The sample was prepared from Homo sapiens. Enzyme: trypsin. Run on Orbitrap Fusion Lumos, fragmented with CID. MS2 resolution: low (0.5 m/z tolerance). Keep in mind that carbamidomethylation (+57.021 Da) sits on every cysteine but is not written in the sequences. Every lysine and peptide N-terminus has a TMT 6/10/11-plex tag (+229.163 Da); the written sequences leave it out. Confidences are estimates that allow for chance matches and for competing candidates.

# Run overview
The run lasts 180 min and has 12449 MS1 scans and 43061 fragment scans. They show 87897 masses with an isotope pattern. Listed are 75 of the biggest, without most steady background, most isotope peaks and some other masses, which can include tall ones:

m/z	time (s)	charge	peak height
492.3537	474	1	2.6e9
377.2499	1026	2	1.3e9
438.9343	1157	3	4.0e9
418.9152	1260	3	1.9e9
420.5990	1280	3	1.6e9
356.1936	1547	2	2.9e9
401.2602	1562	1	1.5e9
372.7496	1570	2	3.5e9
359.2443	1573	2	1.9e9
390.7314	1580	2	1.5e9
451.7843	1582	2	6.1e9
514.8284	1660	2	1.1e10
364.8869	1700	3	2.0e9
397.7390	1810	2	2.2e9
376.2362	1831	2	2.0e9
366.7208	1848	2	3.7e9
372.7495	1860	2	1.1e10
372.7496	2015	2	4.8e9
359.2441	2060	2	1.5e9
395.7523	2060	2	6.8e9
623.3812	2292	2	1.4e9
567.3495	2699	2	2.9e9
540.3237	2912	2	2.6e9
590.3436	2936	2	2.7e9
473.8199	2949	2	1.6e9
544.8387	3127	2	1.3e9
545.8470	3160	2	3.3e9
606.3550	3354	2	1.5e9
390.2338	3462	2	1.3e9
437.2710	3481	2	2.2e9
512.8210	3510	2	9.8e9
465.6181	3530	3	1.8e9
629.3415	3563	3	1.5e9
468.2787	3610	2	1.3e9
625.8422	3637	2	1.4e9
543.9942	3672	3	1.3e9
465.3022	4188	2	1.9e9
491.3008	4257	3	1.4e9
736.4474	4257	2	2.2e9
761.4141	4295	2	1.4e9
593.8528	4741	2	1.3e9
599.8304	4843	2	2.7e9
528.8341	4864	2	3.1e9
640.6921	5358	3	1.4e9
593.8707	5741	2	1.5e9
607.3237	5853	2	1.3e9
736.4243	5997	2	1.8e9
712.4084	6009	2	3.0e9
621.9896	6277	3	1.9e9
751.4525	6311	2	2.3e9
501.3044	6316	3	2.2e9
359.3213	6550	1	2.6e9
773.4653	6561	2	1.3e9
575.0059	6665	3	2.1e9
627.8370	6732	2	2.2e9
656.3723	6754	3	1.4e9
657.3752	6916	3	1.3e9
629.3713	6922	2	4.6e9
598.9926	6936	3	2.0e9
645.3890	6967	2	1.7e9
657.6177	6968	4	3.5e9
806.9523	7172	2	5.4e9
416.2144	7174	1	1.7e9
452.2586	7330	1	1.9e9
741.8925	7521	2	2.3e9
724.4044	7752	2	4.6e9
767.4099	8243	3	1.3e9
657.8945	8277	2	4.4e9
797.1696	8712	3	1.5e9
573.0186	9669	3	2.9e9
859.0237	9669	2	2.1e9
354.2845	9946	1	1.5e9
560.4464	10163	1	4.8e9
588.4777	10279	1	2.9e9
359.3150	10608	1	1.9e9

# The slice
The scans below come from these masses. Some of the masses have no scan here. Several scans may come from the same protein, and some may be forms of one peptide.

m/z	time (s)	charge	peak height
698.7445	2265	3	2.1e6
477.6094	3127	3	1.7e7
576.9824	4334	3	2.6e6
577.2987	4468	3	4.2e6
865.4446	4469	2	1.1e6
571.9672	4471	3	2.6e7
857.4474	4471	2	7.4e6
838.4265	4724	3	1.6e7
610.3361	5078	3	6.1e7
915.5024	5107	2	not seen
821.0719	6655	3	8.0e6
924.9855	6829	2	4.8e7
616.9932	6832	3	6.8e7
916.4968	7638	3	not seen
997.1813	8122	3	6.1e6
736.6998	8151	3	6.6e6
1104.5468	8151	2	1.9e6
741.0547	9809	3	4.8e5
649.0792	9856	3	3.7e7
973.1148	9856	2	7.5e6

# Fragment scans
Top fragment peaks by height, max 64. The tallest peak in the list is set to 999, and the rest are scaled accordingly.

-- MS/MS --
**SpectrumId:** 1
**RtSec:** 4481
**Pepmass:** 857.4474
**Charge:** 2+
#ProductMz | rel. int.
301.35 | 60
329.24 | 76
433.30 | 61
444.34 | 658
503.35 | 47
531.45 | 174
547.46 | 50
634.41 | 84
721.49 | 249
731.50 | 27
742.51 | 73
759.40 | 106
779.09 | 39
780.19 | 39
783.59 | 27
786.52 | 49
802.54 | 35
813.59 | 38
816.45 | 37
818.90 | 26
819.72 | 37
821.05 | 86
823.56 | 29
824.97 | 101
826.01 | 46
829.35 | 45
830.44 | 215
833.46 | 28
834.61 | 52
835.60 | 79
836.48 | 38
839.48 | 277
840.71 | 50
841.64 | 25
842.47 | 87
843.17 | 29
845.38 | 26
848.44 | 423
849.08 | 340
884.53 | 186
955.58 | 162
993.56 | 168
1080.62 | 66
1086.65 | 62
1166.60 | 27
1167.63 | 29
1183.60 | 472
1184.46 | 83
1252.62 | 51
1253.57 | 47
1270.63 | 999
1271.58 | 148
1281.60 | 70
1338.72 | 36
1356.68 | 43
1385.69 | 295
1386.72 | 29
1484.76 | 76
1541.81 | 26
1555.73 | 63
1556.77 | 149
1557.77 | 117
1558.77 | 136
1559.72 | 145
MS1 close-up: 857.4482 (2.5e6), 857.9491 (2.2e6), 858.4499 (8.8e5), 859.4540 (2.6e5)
Putative IDs:
1) VDSPMAYSSNGK (0.99)
Protein: Occludin (OCLN, Q16625)
Marked peaks: 433.30 = y2, 547.46 = y3, 634.41 = y4, 721.49 = y5, 884.53 = y6, 955.58 = y7, 1086.65 = y8, 1183.60 = y9, 1270.63 = y10, 1385.69 = y11, 329.24 = b1, 444.34 = b2, 531.45 = b3, 759.40 = b5, 830.44 = b6, 993.56 = b7, 1080.62 = b8, 1167.63 = b9, 1281.60 = b10, 1338.72 = b11, 1166.60 = y9-17, 1252.62 = y10-18, 301.35 = a1, 503.35 = a3, 731.50 = a5, 802.54 = a6, 848.44 = prec-18^2+, 1184.46 = y9 13C, 1271.58 = y10 13C, 1386.72 = y11 13C

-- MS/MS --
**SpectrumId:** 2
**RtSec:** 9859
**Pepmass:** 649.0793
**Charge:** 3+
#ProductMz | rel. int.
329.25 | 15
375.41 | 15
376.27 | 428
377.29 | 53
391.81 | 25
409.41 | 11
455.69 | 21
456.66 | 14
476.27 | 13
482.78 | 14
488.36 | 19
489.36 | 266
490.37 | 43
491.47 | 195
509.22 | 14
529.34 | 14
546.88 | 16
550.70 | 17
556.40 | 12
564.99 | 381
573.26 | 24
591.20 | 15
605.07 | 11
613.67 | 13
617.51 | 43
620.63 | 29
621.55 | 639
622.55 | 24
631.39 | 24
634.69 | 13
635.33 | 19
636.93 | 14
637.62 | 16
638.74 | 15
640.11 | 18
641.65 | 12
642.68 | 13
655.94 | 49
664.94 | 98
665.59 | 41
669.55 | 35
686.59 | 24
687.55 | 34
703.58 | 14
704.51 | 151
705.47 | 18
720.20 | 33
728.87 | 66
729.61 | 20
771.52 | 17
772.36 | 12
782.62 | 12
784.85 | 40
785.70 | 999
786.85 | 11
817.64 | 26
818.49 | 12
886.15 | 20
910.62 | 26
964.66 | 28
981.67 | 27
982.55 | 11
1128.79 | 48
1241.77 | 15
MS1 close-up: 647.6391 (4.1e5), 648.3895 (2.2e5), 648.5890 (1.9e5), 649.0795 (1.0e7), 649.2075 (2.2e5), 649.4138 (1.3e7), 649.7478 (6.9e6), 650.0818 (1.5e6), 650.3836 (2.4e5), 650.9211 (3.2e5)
Putative IDs:
1) INVLLQAFISQLK (0.99)
Protein: U5 small nuclear ribonucleoprotein 200 kDa helicase (SNRNP200, O75643)
Marked peaks: 376.27 = y1, 489.36 = y2, 617.51 = y3, 704.51 = y4, 817.64 = y5, 964.66 = y6, 669.55 = b4, 910.62 = b6, 981.67 = b7, 491.47 = b7^2+, 1128.79 = b8, 564.99 = b8^2+, 621.55 = b9^2+, 664.94 = b10^2+, 785.70 = b12^2+, 655.94 = b10-18^2+, 720.20 = b11-18^2+, 377.29 = y1 13C, 490.37 = y2 13C, 705.47 = y4 13C, 818.49 = y5 13C, 982.55 = b7 13C

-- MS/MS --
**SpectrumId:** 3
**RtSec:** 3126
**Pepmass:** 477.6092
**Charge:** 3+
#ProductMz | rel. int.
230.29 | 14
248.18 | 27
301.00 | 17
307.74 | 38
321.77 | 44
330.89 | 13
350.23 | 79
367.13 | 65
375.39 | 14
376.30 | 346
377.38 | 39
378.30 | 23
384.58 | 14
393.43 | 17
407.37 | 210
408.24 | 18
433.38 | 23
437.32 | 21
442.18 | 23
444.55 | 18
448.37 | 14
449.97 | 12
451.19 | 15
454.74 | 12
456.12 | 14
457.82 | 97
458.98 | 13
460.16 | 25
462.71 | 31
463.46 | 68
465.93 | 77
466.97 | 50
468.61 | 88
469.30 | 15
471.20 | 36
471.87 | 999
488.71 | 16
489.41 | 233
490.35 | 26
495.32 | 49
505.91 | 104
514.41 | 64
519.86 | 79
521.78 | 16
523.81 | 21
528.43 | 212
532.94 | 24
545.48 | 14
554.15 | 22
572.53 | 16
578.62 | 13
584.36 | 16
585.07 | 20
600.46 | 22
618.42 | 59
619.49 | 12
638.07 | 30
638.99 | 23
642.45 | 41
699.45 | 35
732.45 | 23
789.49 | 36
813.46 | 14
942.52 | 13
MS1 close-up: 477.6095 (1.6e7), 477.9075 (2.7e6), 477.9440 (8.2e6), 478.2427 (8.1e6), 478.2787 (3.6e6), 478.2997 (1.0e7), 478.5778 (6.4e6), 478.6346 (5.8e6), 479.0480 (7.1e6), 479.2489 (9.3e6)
Putative IDs:
1) HQFGNEIK (0.99)
Protein: PMS1 protein homolog 1 (PMS1, P54277)
Marked peaks: 376.30 = y1, 489.41 = y2, 618.42 = y3, 732.45 = y4, 789.49 = y5, 468.61 = y6^2+, 532.94 = y7^2+, 495.32 = b2, 248.18 = b2^2+, 642.45 = b3, 321.77 = b3^2+, 699.45 = b4, 350.23 = b4^2+, 813.46 = b5, 407.37 = b5^2+, 942.52 = b6, 528.43 = b7^2+, 600.46 = y3-18, 377.38 = y1 13C, 490.35 = y2 13C, 619.49 = y3 13C

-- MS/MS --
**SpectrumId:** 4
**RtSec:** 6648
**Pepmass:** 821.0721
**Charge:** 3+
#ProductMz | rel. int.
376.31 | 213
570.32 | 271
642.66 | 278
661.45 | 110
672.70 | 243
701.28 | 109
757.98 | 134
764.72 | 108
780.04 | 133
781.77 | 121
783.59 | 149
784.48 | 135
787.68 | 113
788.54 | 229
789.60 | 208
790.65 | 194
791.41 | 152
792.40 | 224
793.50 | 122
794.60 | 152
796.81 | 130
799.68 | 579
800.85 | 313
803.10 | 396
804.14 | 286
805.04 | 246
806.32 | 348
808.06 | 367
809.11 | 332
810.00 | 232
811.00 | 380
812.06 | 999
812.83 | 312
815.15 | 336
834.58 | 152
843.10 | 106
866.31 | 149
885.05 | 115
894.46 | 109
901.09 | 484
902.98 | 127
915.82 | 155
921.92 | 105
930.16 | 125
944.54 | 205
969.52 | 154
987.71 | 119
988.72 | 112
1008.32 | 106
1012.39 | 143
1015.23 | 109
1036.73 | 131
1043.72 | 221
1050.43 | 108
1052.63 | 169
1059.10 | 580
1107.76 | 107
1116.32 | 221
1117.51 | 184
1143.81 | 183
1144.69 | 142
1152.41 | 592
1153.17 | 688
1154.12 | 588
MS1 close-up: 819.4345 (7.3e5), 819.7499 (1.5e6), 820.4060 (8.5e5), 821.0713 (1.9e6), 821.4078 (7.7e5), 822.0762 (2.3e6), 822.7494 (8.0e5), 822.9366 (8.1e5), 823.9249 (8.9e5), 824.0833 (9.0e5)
Putative IDs:
1) DTQSPSTCSEGLLGWSQK plus a sodium ion in place of a proton (+21.982 Da), site not determined (0.90)
Protein: 182 kDa tankyrase-1-binding protein (TNKS1BP1, Q9C0C2)
Marked peaks: 376.31 = y1, 834.58 = y5, 901.09 = y14^2+, 944.54 = y15^2+, 1059.10 = y17^2+, 661.45 = b4, 672.70 = b10^2+, 701.28 = b11^2+, 757.98 = b12^2+, 843.10 = b14^2+, 815.15 = prec-18^3+

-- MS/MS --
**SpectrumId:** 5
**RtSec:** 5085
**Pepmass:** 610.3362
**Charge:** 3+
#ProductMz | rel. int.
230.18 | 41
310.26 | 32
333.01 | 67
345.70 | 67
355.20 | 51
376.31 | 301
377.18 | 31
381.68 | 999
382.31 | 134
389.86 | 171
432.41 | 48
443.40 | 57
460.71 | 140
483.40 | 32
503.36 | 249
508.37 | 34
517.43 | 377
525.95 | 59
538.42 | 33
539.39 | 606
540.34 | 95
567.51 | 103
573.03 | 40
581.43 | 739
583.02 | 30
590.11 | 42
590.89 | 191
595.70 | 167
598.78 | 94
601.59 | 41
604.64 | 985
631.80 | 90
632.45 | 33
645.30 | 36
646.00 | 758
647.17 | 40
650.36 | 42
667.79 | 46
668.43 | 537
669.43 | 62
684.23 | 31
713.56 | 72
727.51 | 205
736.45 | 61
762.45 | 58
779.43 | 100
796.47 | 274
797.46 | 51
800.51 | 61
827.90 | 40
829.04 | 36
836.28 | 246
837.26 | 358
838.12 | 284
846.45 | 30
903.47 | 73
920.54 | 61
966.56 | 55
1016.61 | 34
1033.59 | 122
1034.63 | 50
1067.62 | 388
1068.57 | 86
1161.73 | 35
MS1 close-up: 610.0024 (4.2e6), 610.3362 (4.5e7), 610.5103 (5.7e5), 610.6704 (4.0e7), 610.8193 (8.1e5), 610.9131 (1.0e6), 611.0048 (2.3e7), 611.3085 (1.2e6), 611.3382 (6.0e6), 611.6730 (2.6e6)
Putative IDs:
1) RNFDTGLQEYK (0.99)
Protein: Occludin (OCLN, Q16625)
Marked peaks: 376.31 = y1, 539.39 = y2, 668.43 = y3, 796.47 = y4, 966.56 = y6, 1067.62 = y7, 762.45 = b4, 381.68 = b4^2+, 432.41 = b5^2+, 920.54 = b6, 460.71 = b6^2+, 1033.59 = b7, 517.43 = b7^2+, 1161.73 = b8, 581.43 = b8^2+, 646.00 = b9^2+, 727.51 = b10^2+, 650.36 = y3-18, 779.43 = y4-17, 483.40 = b2-17, 846.45 = b5-17, 903.47 = b6-17, 1016.61 = b7-17, 604.64 = prec-18^3+, 377.18 = y1 13C, 540.34 = y2 13C, 669.43 = y3 13C, 797.46 = y4 13C, 1034.63 = b7 13C, 1068.57 = y7 13C

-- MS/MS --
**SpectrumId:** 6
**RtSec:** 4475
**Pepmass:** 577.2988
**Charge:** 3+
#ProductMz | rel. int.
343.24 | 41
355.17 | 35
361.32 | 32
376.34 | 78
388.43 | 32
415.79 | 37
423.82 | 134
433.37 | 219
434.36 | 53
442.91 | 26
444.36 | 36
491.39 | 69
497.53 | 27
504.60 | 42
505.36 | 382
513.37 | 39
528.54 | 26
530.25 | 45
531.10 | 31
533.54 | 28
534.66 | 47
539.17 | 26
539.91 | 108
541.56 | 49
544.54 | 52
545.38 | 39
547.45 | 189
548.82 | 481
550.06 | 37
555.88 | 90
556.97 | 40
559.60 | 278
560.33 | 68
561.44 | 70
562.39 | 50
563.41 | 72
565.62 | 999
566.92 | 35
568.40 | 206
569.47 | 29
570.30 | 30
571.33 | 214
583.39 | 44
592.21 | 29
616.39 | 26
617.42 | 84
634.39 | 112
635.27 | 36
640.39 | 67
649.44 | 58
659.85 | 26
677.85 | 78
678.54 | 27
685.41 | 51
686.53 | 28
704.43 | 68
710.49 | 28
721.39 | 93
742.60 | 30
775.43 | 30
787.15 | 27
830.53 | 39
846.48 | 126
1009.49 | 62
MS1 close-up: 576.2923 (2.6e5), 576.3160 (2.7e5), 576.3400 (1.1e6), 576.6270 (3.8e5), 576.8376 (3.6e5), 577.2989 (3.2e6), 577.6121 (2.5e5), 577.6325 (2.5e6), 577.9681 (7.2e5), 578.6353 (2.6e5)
Against scan 1, the neutral mass is about 15.99 Da heavier. Recurring here: scan 1's b2, y2, y3, y4 and y5. Moved by the same mass: that scan's b5 to 775.43, b6 to 846.48, b7 to 1009.49.
Putative IDs:
1) VDSPM[Oxidation]AYSSNGK (0.99)
Protein: Occludin (OCLN, Q16625)
Marked peaks: 376.34 = y1, 433.37 = y2, 547.45 = y3, 634.39 = y4, 721.39 = y5, 442.91 = y6^2+, 444.36 = b2, 775.43 = b5, 846.48 = b6, 423.82 = b6^2+, 1009.49 = b7, 505.36 = b7^2+, 548.82 = b8^2+, 616.39 = y4-18, 617.42 = y4-17, 704.43 = y5-17, 513.37 = b3-18, 539.91 = b8-18^2+, 571.33 = prec-18^3+, 434.36 = y2 13C, 635.27 = y4 13C

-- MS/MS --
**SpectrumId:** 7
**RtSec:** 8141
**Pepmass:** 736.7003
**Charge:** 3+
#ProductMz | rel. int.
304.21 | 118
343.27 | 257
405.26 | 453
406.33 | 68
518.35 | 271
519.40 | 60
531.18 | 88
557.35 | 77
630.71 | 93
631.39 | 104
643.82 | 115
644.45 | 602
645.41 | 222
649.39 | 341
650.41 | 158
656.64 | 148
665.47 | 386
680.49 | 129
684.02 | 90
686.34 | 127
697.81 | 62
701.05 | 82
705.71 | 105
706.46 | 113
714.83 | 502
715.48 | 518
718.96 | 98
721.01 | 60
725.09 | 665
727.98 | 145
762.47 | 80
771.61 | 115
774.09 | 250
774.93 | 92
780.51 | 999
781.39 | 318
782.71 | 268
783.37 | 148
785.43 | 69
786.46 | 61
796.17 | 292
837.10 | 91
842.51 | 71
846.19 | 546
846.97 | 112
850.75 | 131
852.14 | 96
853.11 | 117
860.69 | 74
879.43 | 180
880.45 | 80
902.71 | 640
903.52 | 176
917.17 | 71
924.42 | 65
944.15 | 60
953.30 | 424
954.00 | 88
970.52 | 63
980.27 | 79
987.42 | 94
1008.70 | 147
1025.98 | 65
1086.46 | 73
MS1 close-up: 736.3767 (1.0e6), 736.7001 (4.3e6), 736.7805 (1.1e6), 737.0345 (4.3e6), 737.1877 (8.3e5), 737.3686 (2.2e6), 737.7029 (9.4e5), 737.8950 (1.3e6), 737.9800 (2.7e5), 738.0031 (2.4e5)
Putative IDs:
1) LPGFPTQDDEVMMLTER (0.99)
Protein: Probable ATP-dependent RNA helicase DDX47 (DDX47, Q9H0S4)
Marked peaks: 304.21 = y2, 405.26 = y3, 518.35 = y4, 649.39 = y5, 879.43 = y7, 684.02 = y11^2+, 343.27 = b1, 644.45 = b4, 842.51 = b6, 970.52 = b7, 665.47 = b10^2+, 714.83 = b11^2+, 846.19 = b13^2+, 902.71 = b14^2+, 953.30 = b15^2+, 631.39 = y5-18, 774.09 = y13-18^2+, 924.42 = y16-18^2+, 771.61 = b12-18^2+, 837.10 = b13-18^2+, 944.15 = b15-18^2+, 780.51 = y6 or b12^2+, 1008.70 = b16-18^2+ or y8, 406.33 = y3 13C, 519.40 = y4 13C, 645.41 = b4 13C, 650.41 = y5 13C, 880.45 = y7 13C

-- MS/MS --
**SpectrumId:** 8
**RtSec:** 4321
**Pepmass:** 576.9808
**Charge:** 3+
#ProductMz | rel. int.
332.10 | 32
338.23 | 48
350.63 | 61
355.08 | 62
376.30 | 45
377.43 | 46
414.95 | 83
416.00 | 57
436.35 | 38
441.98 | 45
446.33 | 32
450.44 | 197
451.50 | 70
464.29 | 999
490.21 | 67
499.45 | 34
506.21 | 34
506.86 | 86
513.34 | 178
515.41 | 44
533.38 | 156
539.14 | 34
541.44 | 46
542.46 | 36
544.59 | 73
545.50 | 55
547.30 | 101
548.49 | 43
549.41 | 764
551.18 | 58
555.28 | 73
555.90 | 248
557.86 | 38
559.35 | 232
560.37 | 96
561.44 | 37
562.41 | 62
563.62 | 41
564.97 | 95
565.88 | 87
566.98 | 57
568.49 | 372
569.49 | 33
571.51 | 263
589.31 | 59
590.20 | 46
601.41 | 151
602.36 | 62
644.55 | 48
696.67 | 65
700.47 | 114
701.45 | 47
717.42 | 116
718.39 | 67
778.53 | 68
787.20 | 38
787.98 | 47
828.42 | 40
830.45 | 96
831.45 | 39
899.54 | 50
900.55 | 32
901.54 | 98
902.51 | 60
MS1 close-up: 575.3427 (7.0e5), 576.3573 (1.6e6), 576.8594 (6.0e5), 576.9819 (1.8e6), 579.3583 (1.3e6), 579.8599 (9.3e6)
Putative IDs:
1) VSGQVQALQNHYR (0.99)
Protein: DNA-directed RNA polymerase, mitochondrial (POLRMT, O00411)
Marked peaks: 338.23 = y2, 589.31 = y4, 717.42 = y5, 830.45 = y6, 901.54 = y7, 515.41 = y8^2+, 564.97 = y9^2+, 601.41 = b4, 700.47 = b5, 414.95 = b6^2+, 899.54 = b7, 450.44 = b7^2+, 506.86 = b8^2+, 602.36 = b4 13C, 701.45 = b5 13C, 718.39 = y5 13C, 831.45 = y6 13C, 900.55 = b7 13C, 902.51 = y7 13C

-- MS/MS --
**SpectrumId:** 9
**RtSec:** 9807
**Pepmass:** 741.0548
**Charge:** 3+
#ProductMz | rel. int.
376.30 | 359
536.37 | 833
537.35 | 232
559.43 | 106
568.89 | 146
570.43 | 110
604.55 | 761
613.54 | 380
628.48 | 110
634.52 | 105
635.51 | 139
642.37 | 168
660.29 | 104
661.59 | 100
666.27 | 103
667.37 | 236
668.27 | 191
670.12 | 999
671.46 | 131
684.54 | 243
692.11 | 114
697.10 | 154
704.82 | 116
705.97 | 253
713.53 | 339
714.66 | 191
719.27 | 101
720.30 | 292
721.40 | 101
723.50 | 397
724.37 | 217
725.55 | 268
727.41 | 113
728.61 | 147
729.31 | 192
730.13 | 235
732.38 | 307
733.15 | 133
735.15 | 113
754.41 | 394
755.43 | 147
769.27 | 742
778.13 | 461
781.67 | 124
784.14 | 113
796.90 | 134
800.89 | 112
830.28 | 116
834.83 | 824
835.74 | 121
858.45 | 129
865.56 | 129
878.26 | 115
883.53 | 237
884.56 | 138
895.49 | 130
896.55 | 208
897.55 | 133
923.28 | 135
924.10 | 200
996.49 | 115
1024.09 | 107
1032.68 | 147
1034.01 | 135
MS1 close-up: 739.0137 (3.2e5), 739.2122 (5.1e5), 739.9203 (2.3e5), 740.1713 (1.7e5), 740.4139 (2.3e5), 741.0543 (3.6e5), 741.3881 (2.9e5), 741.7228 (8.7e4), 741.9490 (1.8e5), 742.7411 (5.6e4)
Putative IDs:
1) MVVTFLM[Oxidation]SALESMCK (0.98)
Protein: General transcription factor II-I (GTF2I, P78347)
Marked peaks: 376.30 = y1, 536.37 = y2, 667.37 = y3, 754.41 = y4, 883.53 = y5, 996.49 = y6, 781.67 = y11^2+, 559.43 = b3, 613.54 = b9^2+, 670.12 = b10^2+, 778.13 = b12^2+, 604.55 = b9-18^2+, 642.37 = b4-18 or y9-18^2+, 537.35 = y2 13C, 755.43 = y4 13C, 884.56 = y5 13C

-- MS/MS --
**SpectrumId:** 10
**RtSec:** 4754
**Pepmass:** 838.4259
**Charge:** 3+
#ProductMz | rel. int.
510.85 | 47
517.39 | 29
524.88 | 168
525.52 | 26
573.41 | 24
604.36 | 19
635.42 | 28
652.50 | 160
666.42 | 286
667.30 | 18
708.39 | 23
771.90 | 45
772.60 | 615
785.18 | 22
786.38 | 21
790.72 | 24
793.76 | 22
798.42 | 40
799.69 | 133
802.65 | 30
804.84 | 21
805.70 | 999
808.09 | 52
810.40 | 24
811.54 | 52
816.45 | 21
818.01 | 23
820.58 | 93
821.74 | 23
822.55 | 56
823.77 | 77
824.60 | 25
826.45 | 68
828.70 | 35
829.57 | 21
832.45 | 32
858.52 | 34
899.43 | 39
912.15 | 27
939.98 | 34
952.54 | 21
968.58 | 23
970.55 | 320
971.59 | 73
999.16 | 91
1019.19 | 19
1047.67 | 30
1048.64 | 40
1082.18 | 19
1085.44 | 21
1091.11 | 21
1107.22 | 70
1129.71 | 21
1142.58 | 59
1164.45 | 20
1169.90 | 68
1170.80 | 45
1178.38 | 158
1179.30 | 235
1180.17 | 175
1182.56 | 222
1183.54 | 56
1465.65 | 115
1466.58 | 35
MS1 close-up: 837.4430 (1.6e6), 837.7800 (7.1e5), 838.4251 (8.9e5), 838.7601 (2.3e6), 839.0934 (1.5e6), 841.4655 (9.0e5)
Putative IDs:
1) ASESSKPWPDATYGTGSASR (0.99)
Protein: Thyroid hormone receptor-associated protein 3 (THRAP3, Q9Y2W1)
Marked peaks: 635.42 = y7, 798.42 = y8, 899.43 = y9, 970.55 = y10, 1085.44 = y11, 1182.56 = y12, 1465.65 = y14, 912.15 = y15^2+, 999.16 = y17^2+, 1107.22 = y19^2+, 517.39 = b3, 604.36 = b4, 1048.64 = b6, 524.88 = b6^2+, 772.60 = b10^2+, 808.09 = b11^2+, 858.52 = b12^2+, 939.98 = b13^2+, 968.58 = b14^2+, 1047.67 = b16^2+, 1091.11 = b17^2+, 666.42 = b8^2+ or y17^3+, 971.59 = y10 13C, 1183.54 = y12 13C, 1466.58 = y14 13C

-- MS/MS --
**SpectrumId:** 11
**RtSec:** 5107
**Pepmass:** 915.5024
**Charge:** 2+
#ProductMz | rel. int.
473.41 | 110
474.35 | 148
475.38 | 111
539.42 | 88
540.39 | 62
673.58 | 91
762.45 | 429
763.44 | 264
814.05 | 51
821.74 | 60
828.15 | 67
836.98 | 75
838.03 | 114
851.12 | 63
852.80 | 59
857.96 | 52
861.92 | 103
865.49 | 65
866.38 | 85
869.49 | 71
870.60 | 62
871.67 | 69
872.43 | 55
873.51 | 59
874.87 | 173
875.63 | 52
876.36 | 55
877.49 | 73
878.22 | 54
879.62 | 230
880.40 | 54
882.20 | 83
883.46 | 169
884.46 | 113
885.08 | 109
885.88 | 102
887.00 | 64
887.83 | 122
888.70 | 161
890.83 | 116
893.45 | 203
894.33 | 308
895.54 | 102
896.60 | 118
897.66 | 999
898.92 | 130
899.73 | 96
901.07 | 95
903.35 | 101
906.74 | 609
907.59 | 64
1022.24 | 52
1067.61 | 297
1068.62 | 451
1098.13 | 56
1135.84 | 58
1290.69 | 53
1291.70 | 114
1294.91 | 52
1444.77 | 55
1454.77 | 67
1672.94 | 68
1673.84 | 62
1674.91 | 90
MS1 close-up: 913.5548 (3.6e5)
Putative IDs: no confident match

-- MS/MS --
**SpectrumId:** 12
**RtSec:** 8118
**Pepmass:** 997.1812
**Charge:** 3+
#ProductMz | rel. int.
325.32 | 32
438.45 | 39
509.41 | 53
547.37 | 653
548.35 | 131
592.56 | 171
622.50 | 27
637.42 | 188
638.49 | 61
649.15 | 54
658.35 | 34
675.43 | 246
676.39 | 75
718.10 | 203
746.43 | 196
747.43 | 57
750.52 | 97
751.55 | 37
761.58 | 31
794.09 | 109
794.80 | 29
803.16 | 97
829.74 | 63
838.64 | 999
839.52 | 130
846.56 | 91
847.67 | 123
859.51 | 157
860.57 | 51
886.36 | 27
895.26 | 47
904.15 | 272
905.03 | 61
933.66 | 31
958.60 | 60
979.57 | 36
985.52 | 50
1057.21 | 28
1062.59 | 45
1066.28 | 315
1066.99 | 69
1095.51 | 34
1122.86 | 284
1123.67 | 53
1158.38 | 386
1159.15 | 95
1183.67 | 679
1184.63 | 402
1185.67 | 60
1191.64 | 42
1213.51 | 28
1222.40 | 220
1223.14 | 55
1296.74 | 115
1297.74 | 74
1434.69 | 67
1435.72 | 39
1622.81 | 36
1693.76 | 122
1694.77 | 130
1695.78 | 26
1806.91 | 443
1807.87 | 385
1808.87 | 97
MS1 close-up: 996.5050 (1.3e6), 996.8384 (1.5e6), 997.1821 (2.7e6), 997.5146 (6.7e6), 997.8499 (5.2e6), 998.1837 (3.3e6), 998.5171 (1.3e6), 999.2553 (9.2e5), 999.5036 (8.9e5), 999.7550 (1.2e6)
Putative IDs:
1) FQDLLSEENESTALPQVLAQPSTSR (0.99)
Protein: Serine/threonine-protein kinase Chk2 (CHEK2, O96017)
Marked peaks: 547.37 = y5, 675.43 = y6, 746.43 = y7, 859.51 = y8, 958.60 = y9, 1183.67 = y11, 592.56 = y11^2+, 1296.74 = y12, 649.15 = y12^2+, 846.56 = b5, 933.66 = b6, 1062.59 = b7, 1191.64 = b8, 1434.69 = b10, 718.10 = b10^2+, 1622.81 = b12, 1693.76 = b13, 847.67 = b13^2+, 1806.91 = b14, 904.15 = b14^2+, 1066.28 = b17^2+, 1122.86 = b18^2+, 1158.38 = b19^2+, 1222.40 = b20^2+, 658.35 = y6-17, 803.16 = b12-18^2+, 838.64 = b13-18^2+, 1057.21 = b17-18^2+, 548.35 = y5 13C, 676.39 = y6 13C, 747.43 = y7 13C, 860.57 = y8 13C, 1184.63 = y11 13C, 1297.74 = y12 13C, 1435.72 = b10 13C, 1694.77 = b13 13C, 1807.87 = b14 13C

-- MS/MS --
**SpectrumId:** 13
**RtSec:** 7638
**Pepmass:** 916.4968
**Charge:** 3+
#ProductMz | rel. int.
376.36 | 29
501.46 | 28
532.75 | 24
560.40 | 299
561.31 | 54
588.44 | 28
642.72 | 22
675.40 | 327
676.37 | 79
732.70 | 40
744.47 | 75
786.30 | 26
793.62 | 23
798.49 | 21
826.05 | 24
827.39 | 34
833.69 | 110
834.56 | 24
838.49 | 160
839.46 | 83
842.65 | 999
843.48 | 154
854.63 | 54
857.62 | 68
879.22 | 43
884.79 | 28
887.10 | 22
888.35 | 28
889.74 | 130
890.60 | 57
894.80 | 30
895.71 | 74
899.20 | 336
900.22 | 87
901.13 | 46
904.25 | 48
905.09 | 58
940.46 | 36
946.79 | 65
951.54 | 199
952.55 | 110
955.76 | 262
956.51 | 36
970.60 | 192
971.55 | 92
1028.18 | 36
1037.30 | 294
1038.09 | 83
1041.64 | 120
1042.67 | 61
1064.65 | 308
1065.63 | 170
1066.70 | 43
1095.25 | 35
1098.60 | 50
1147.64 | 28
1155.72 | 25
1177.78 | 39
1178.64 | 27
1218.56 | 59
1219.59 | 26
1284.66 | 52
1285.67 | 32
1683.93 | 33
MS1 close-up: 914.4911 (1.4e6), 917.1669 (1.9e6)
Putative IDs:
1) GDVSGVLIAGGEN[Deamidated]GNIILYDPSK (0.85)
2) GDVSGVLIAGGENGN[Deamidated]IILYDPSK (0.10)
These differ only in where the modification sits.
Protein: Protein transport protein Sec31A (SEC31A, O94979)
Marked peaks (best match): 376.36 = y1, 560.40 = y3, 675.40 = y4, 838.49 = y5, 951.54 = y6, 1064.65 = y7, 1177.78 = y8, 732.70 = y11^2+, 889.74 = y15^2+, 501.46 = b3, 588.44 = b4, 744.47 = b6, 857.62 = b7, 970.60 = b8, 1041.64 = b9, 1098.60 = b10, 1155.72 = b11, 1284.66 = b12, 1683.93 = b16, 842.65 = b16^2+, 899.20 = b17^2+, 955.76 = b18^2+, 1037.30 = b19^2+, 833.69 = b16-18^2+, 1028.18 = b19-18^2+, 561.31 = y3 13C, 676.37 = y4 13C, 839.46 = y5 13C, 971.55 = b8 13C, 1042.67 = b9 13C, 1065.63 = y7 13C, 1178.64 = y8 13C, 1285.67 = b12 13C

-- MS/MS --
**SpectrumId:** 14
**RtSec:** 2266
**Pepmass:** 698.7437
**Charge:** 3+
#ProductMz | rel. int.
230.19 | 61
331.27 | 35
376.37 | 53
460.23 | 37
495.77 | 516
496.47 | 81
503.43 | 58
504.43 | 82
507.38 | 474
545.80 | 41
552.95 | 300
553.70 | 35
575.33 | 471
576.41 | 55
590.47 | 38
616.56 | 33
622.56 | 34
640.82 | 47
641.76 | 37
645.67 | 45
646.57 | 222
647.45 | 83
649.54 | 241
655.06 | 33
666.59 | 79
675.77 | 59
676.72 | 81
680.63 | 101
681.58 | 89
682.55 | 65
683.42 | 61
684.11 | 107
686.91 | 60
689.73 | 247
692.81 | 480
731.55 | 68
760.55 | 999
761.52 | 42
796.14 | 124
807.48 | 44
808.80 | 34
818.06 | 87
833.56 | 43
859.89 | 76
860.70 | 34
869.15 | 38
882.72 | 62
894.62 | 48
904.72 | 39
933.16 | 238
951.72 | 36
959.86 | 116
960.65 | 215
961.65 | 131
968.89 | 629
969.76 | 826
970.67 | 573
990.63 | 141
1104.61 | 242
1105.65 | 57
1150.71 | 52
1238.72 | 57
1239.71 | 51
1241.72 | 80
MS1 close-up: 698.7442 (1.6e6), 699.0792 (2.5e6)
Putative IDs:
1) TEN[Deamidated]GKDKEQK (0.99)
Protein: Thyroid hormone receptor-associated protein 3 (THRAP3, Q9Y2W1)
Marked peaks: 376.37 = y1, 504.43 = y2, 990.63 = y4, 760.55 = y7^2+, 507.38 = y7^3+, 818.06 = y8^2+, 882.72 = y9^2+, 331.27 = b1, 460.23 = b2, 575.33 = b3, 1104.61 = b6, 552.95 = b6^2+, 731.55 = b7^2+, 796.14 = b8^2+, 495.77 = b5^2+ or y4^2+, 692.81 = prec-18^3+, 576.41 = b3 13C

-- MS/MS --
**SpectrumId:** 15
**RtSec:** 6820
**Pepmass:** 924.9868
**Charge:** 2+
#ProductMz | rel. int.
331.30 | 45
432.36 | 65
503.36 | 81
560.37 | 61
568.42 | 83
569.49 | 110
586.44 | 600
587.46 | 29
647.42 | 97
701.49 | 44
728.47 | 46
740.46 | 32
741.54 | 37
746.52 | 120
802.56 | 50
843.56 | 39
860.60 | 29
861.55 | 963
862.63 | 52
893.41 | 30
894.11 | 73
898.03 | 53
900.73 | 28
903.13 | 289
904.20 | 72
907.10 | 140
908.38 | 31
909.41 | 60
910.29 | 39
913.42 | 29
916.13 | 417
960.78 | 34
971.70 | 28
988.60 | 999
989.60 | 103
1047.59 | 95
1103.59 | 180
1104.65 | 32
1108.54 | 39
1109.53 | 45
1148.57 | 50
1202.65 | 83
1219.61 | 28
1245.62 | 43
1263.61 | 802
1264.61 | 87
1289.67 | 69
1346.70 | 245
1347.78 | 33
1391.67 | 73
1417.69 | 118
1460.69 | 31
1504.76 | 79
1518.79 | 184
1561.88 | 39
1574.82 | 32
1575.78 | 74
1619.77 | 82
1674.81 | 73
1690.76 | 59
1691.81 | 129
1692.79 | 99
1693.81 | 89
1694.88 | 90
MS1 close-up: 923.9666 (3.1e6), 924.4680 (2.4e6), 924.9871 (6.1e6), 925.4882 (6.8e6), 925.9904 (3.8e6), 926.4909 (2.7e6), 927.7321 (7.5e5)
Putative IDs:
1) TTAGSVDWTDQLGLR (0.99)
Protein: 182 kDa tankyrase-1-binding protein (TNKS1BP1, Q9C0C2)
Marked peaks: 586.44 = y5, 701.49 = y6, 802.56 = y7, 988.60 = y8, 1103.59 = y9, 1202.65 = y10, 1289.67 = y11, 1346.70 = y12, 1417.69 = y13, 1518.79 = y14, 331.30 = b1, 432.36 = b2, 503.36 = b3, 560.37 = b4, 647.42 = b5, 746.52 = b6, 861.55 = b7, 1047.59 = b8, 1148.57 = b9, 1263.61 = b10, 1391.67 = b11, 1504.76 = b12, 1561.88 = b13, 1674.81 = b14, 568.42 = y5-18, 569.49 = y5-17, 728.47 = b6-18, 843.56 = b7-18, 1245.62 = b10-18, 916.13 = prec-18^2+, 587.46 = y5 13C, 862.63 = b7 13C, 989.60 = y8 13C, 1104.65 = y9 13C, 1264.61 = b10 13C, 1347.78 = y12 13C

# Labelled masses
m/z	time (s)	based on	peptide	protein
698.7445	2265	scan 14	TEN[Deamidated]GKDKEQK	THRAP3
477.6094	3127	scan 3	HQFGNEIK	PMS1
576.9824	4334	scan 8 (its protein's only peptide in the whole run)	VSGQVQALQNHYR	POLRMT (rests on one peptide)
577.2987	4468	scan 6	VDSPM[Oxidation]AYSSNGK	OCLN
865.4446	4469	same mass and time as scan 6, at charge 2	VDSPM[Oxidation]AYSSNGK	OCLN
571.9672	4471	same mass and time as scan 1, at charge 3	VDSPMAYSSNGK	OCLN
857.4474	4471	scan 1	VDSPMAYSSNGK	OCLN
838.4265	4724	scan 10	ASESSKPWPDATYGTGSASR	THRAP3
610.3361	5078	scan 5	RNFDTGLQEYK	OCLN
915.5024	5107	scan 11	unassigned	-
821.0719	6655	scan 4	DTQSPSTCSEGLLGWSQK with a sodium ion in place of a proton (+21.982 Da); the site is not settled	TNKS1BP1
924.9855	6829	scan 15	TTAGSVDWTDQLGLR	TNKS1BP1
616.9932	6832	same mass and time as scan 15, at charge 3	TTAGSVDWTDQLGLR	TNKS1BP1
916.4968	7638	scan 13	GDVSGVLIAGGEN[Deamidated]GNIILYDPSK (site uncertain)	SEC31A
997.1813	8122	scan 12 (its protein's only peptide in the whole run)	FQDLLSEENESTALPQVLAQPSTSR	CHEK2 (rests on one peptide)
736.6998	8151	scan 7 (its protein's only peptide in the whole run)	LPGFPTQDDEVMMLTER	DDX47 (rests on one peptide)
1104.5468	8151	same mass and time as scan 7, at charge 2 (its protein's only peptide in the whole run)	LPGFPTQDDEVMMLTER	DDX47 (rests on one peptide)
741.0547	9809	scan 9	MVVTFLM[Oxidation]SALESMCK	GTF2I
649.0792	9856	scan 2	INVLLQAFISQLK	SNRNP200
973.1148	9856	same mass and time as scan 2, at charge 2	INVLLQAFISQLK	SNRNP200

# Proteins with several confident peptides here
- Scans 1, 5 and 6: 2 peptides of Occludin (OCLN, Q16625). These scans cover residues 319-330 and 434-444 of its 522 residues.
- Scans 4 and 15: 2 peptides of 182 kDa tankyrase-1-binding protein (TNKS1BP1, Q9C0C2). These scans cover residues 709-726 and 1154-1168 of its 1729 residues.
- Scans 10 and 14: 2 peptides of Thyroid hormone receptor-associated protein 3 (THRAP3, Q9Y2W1). These scans cover residues 216-235 and 354-363 of its 955 residues.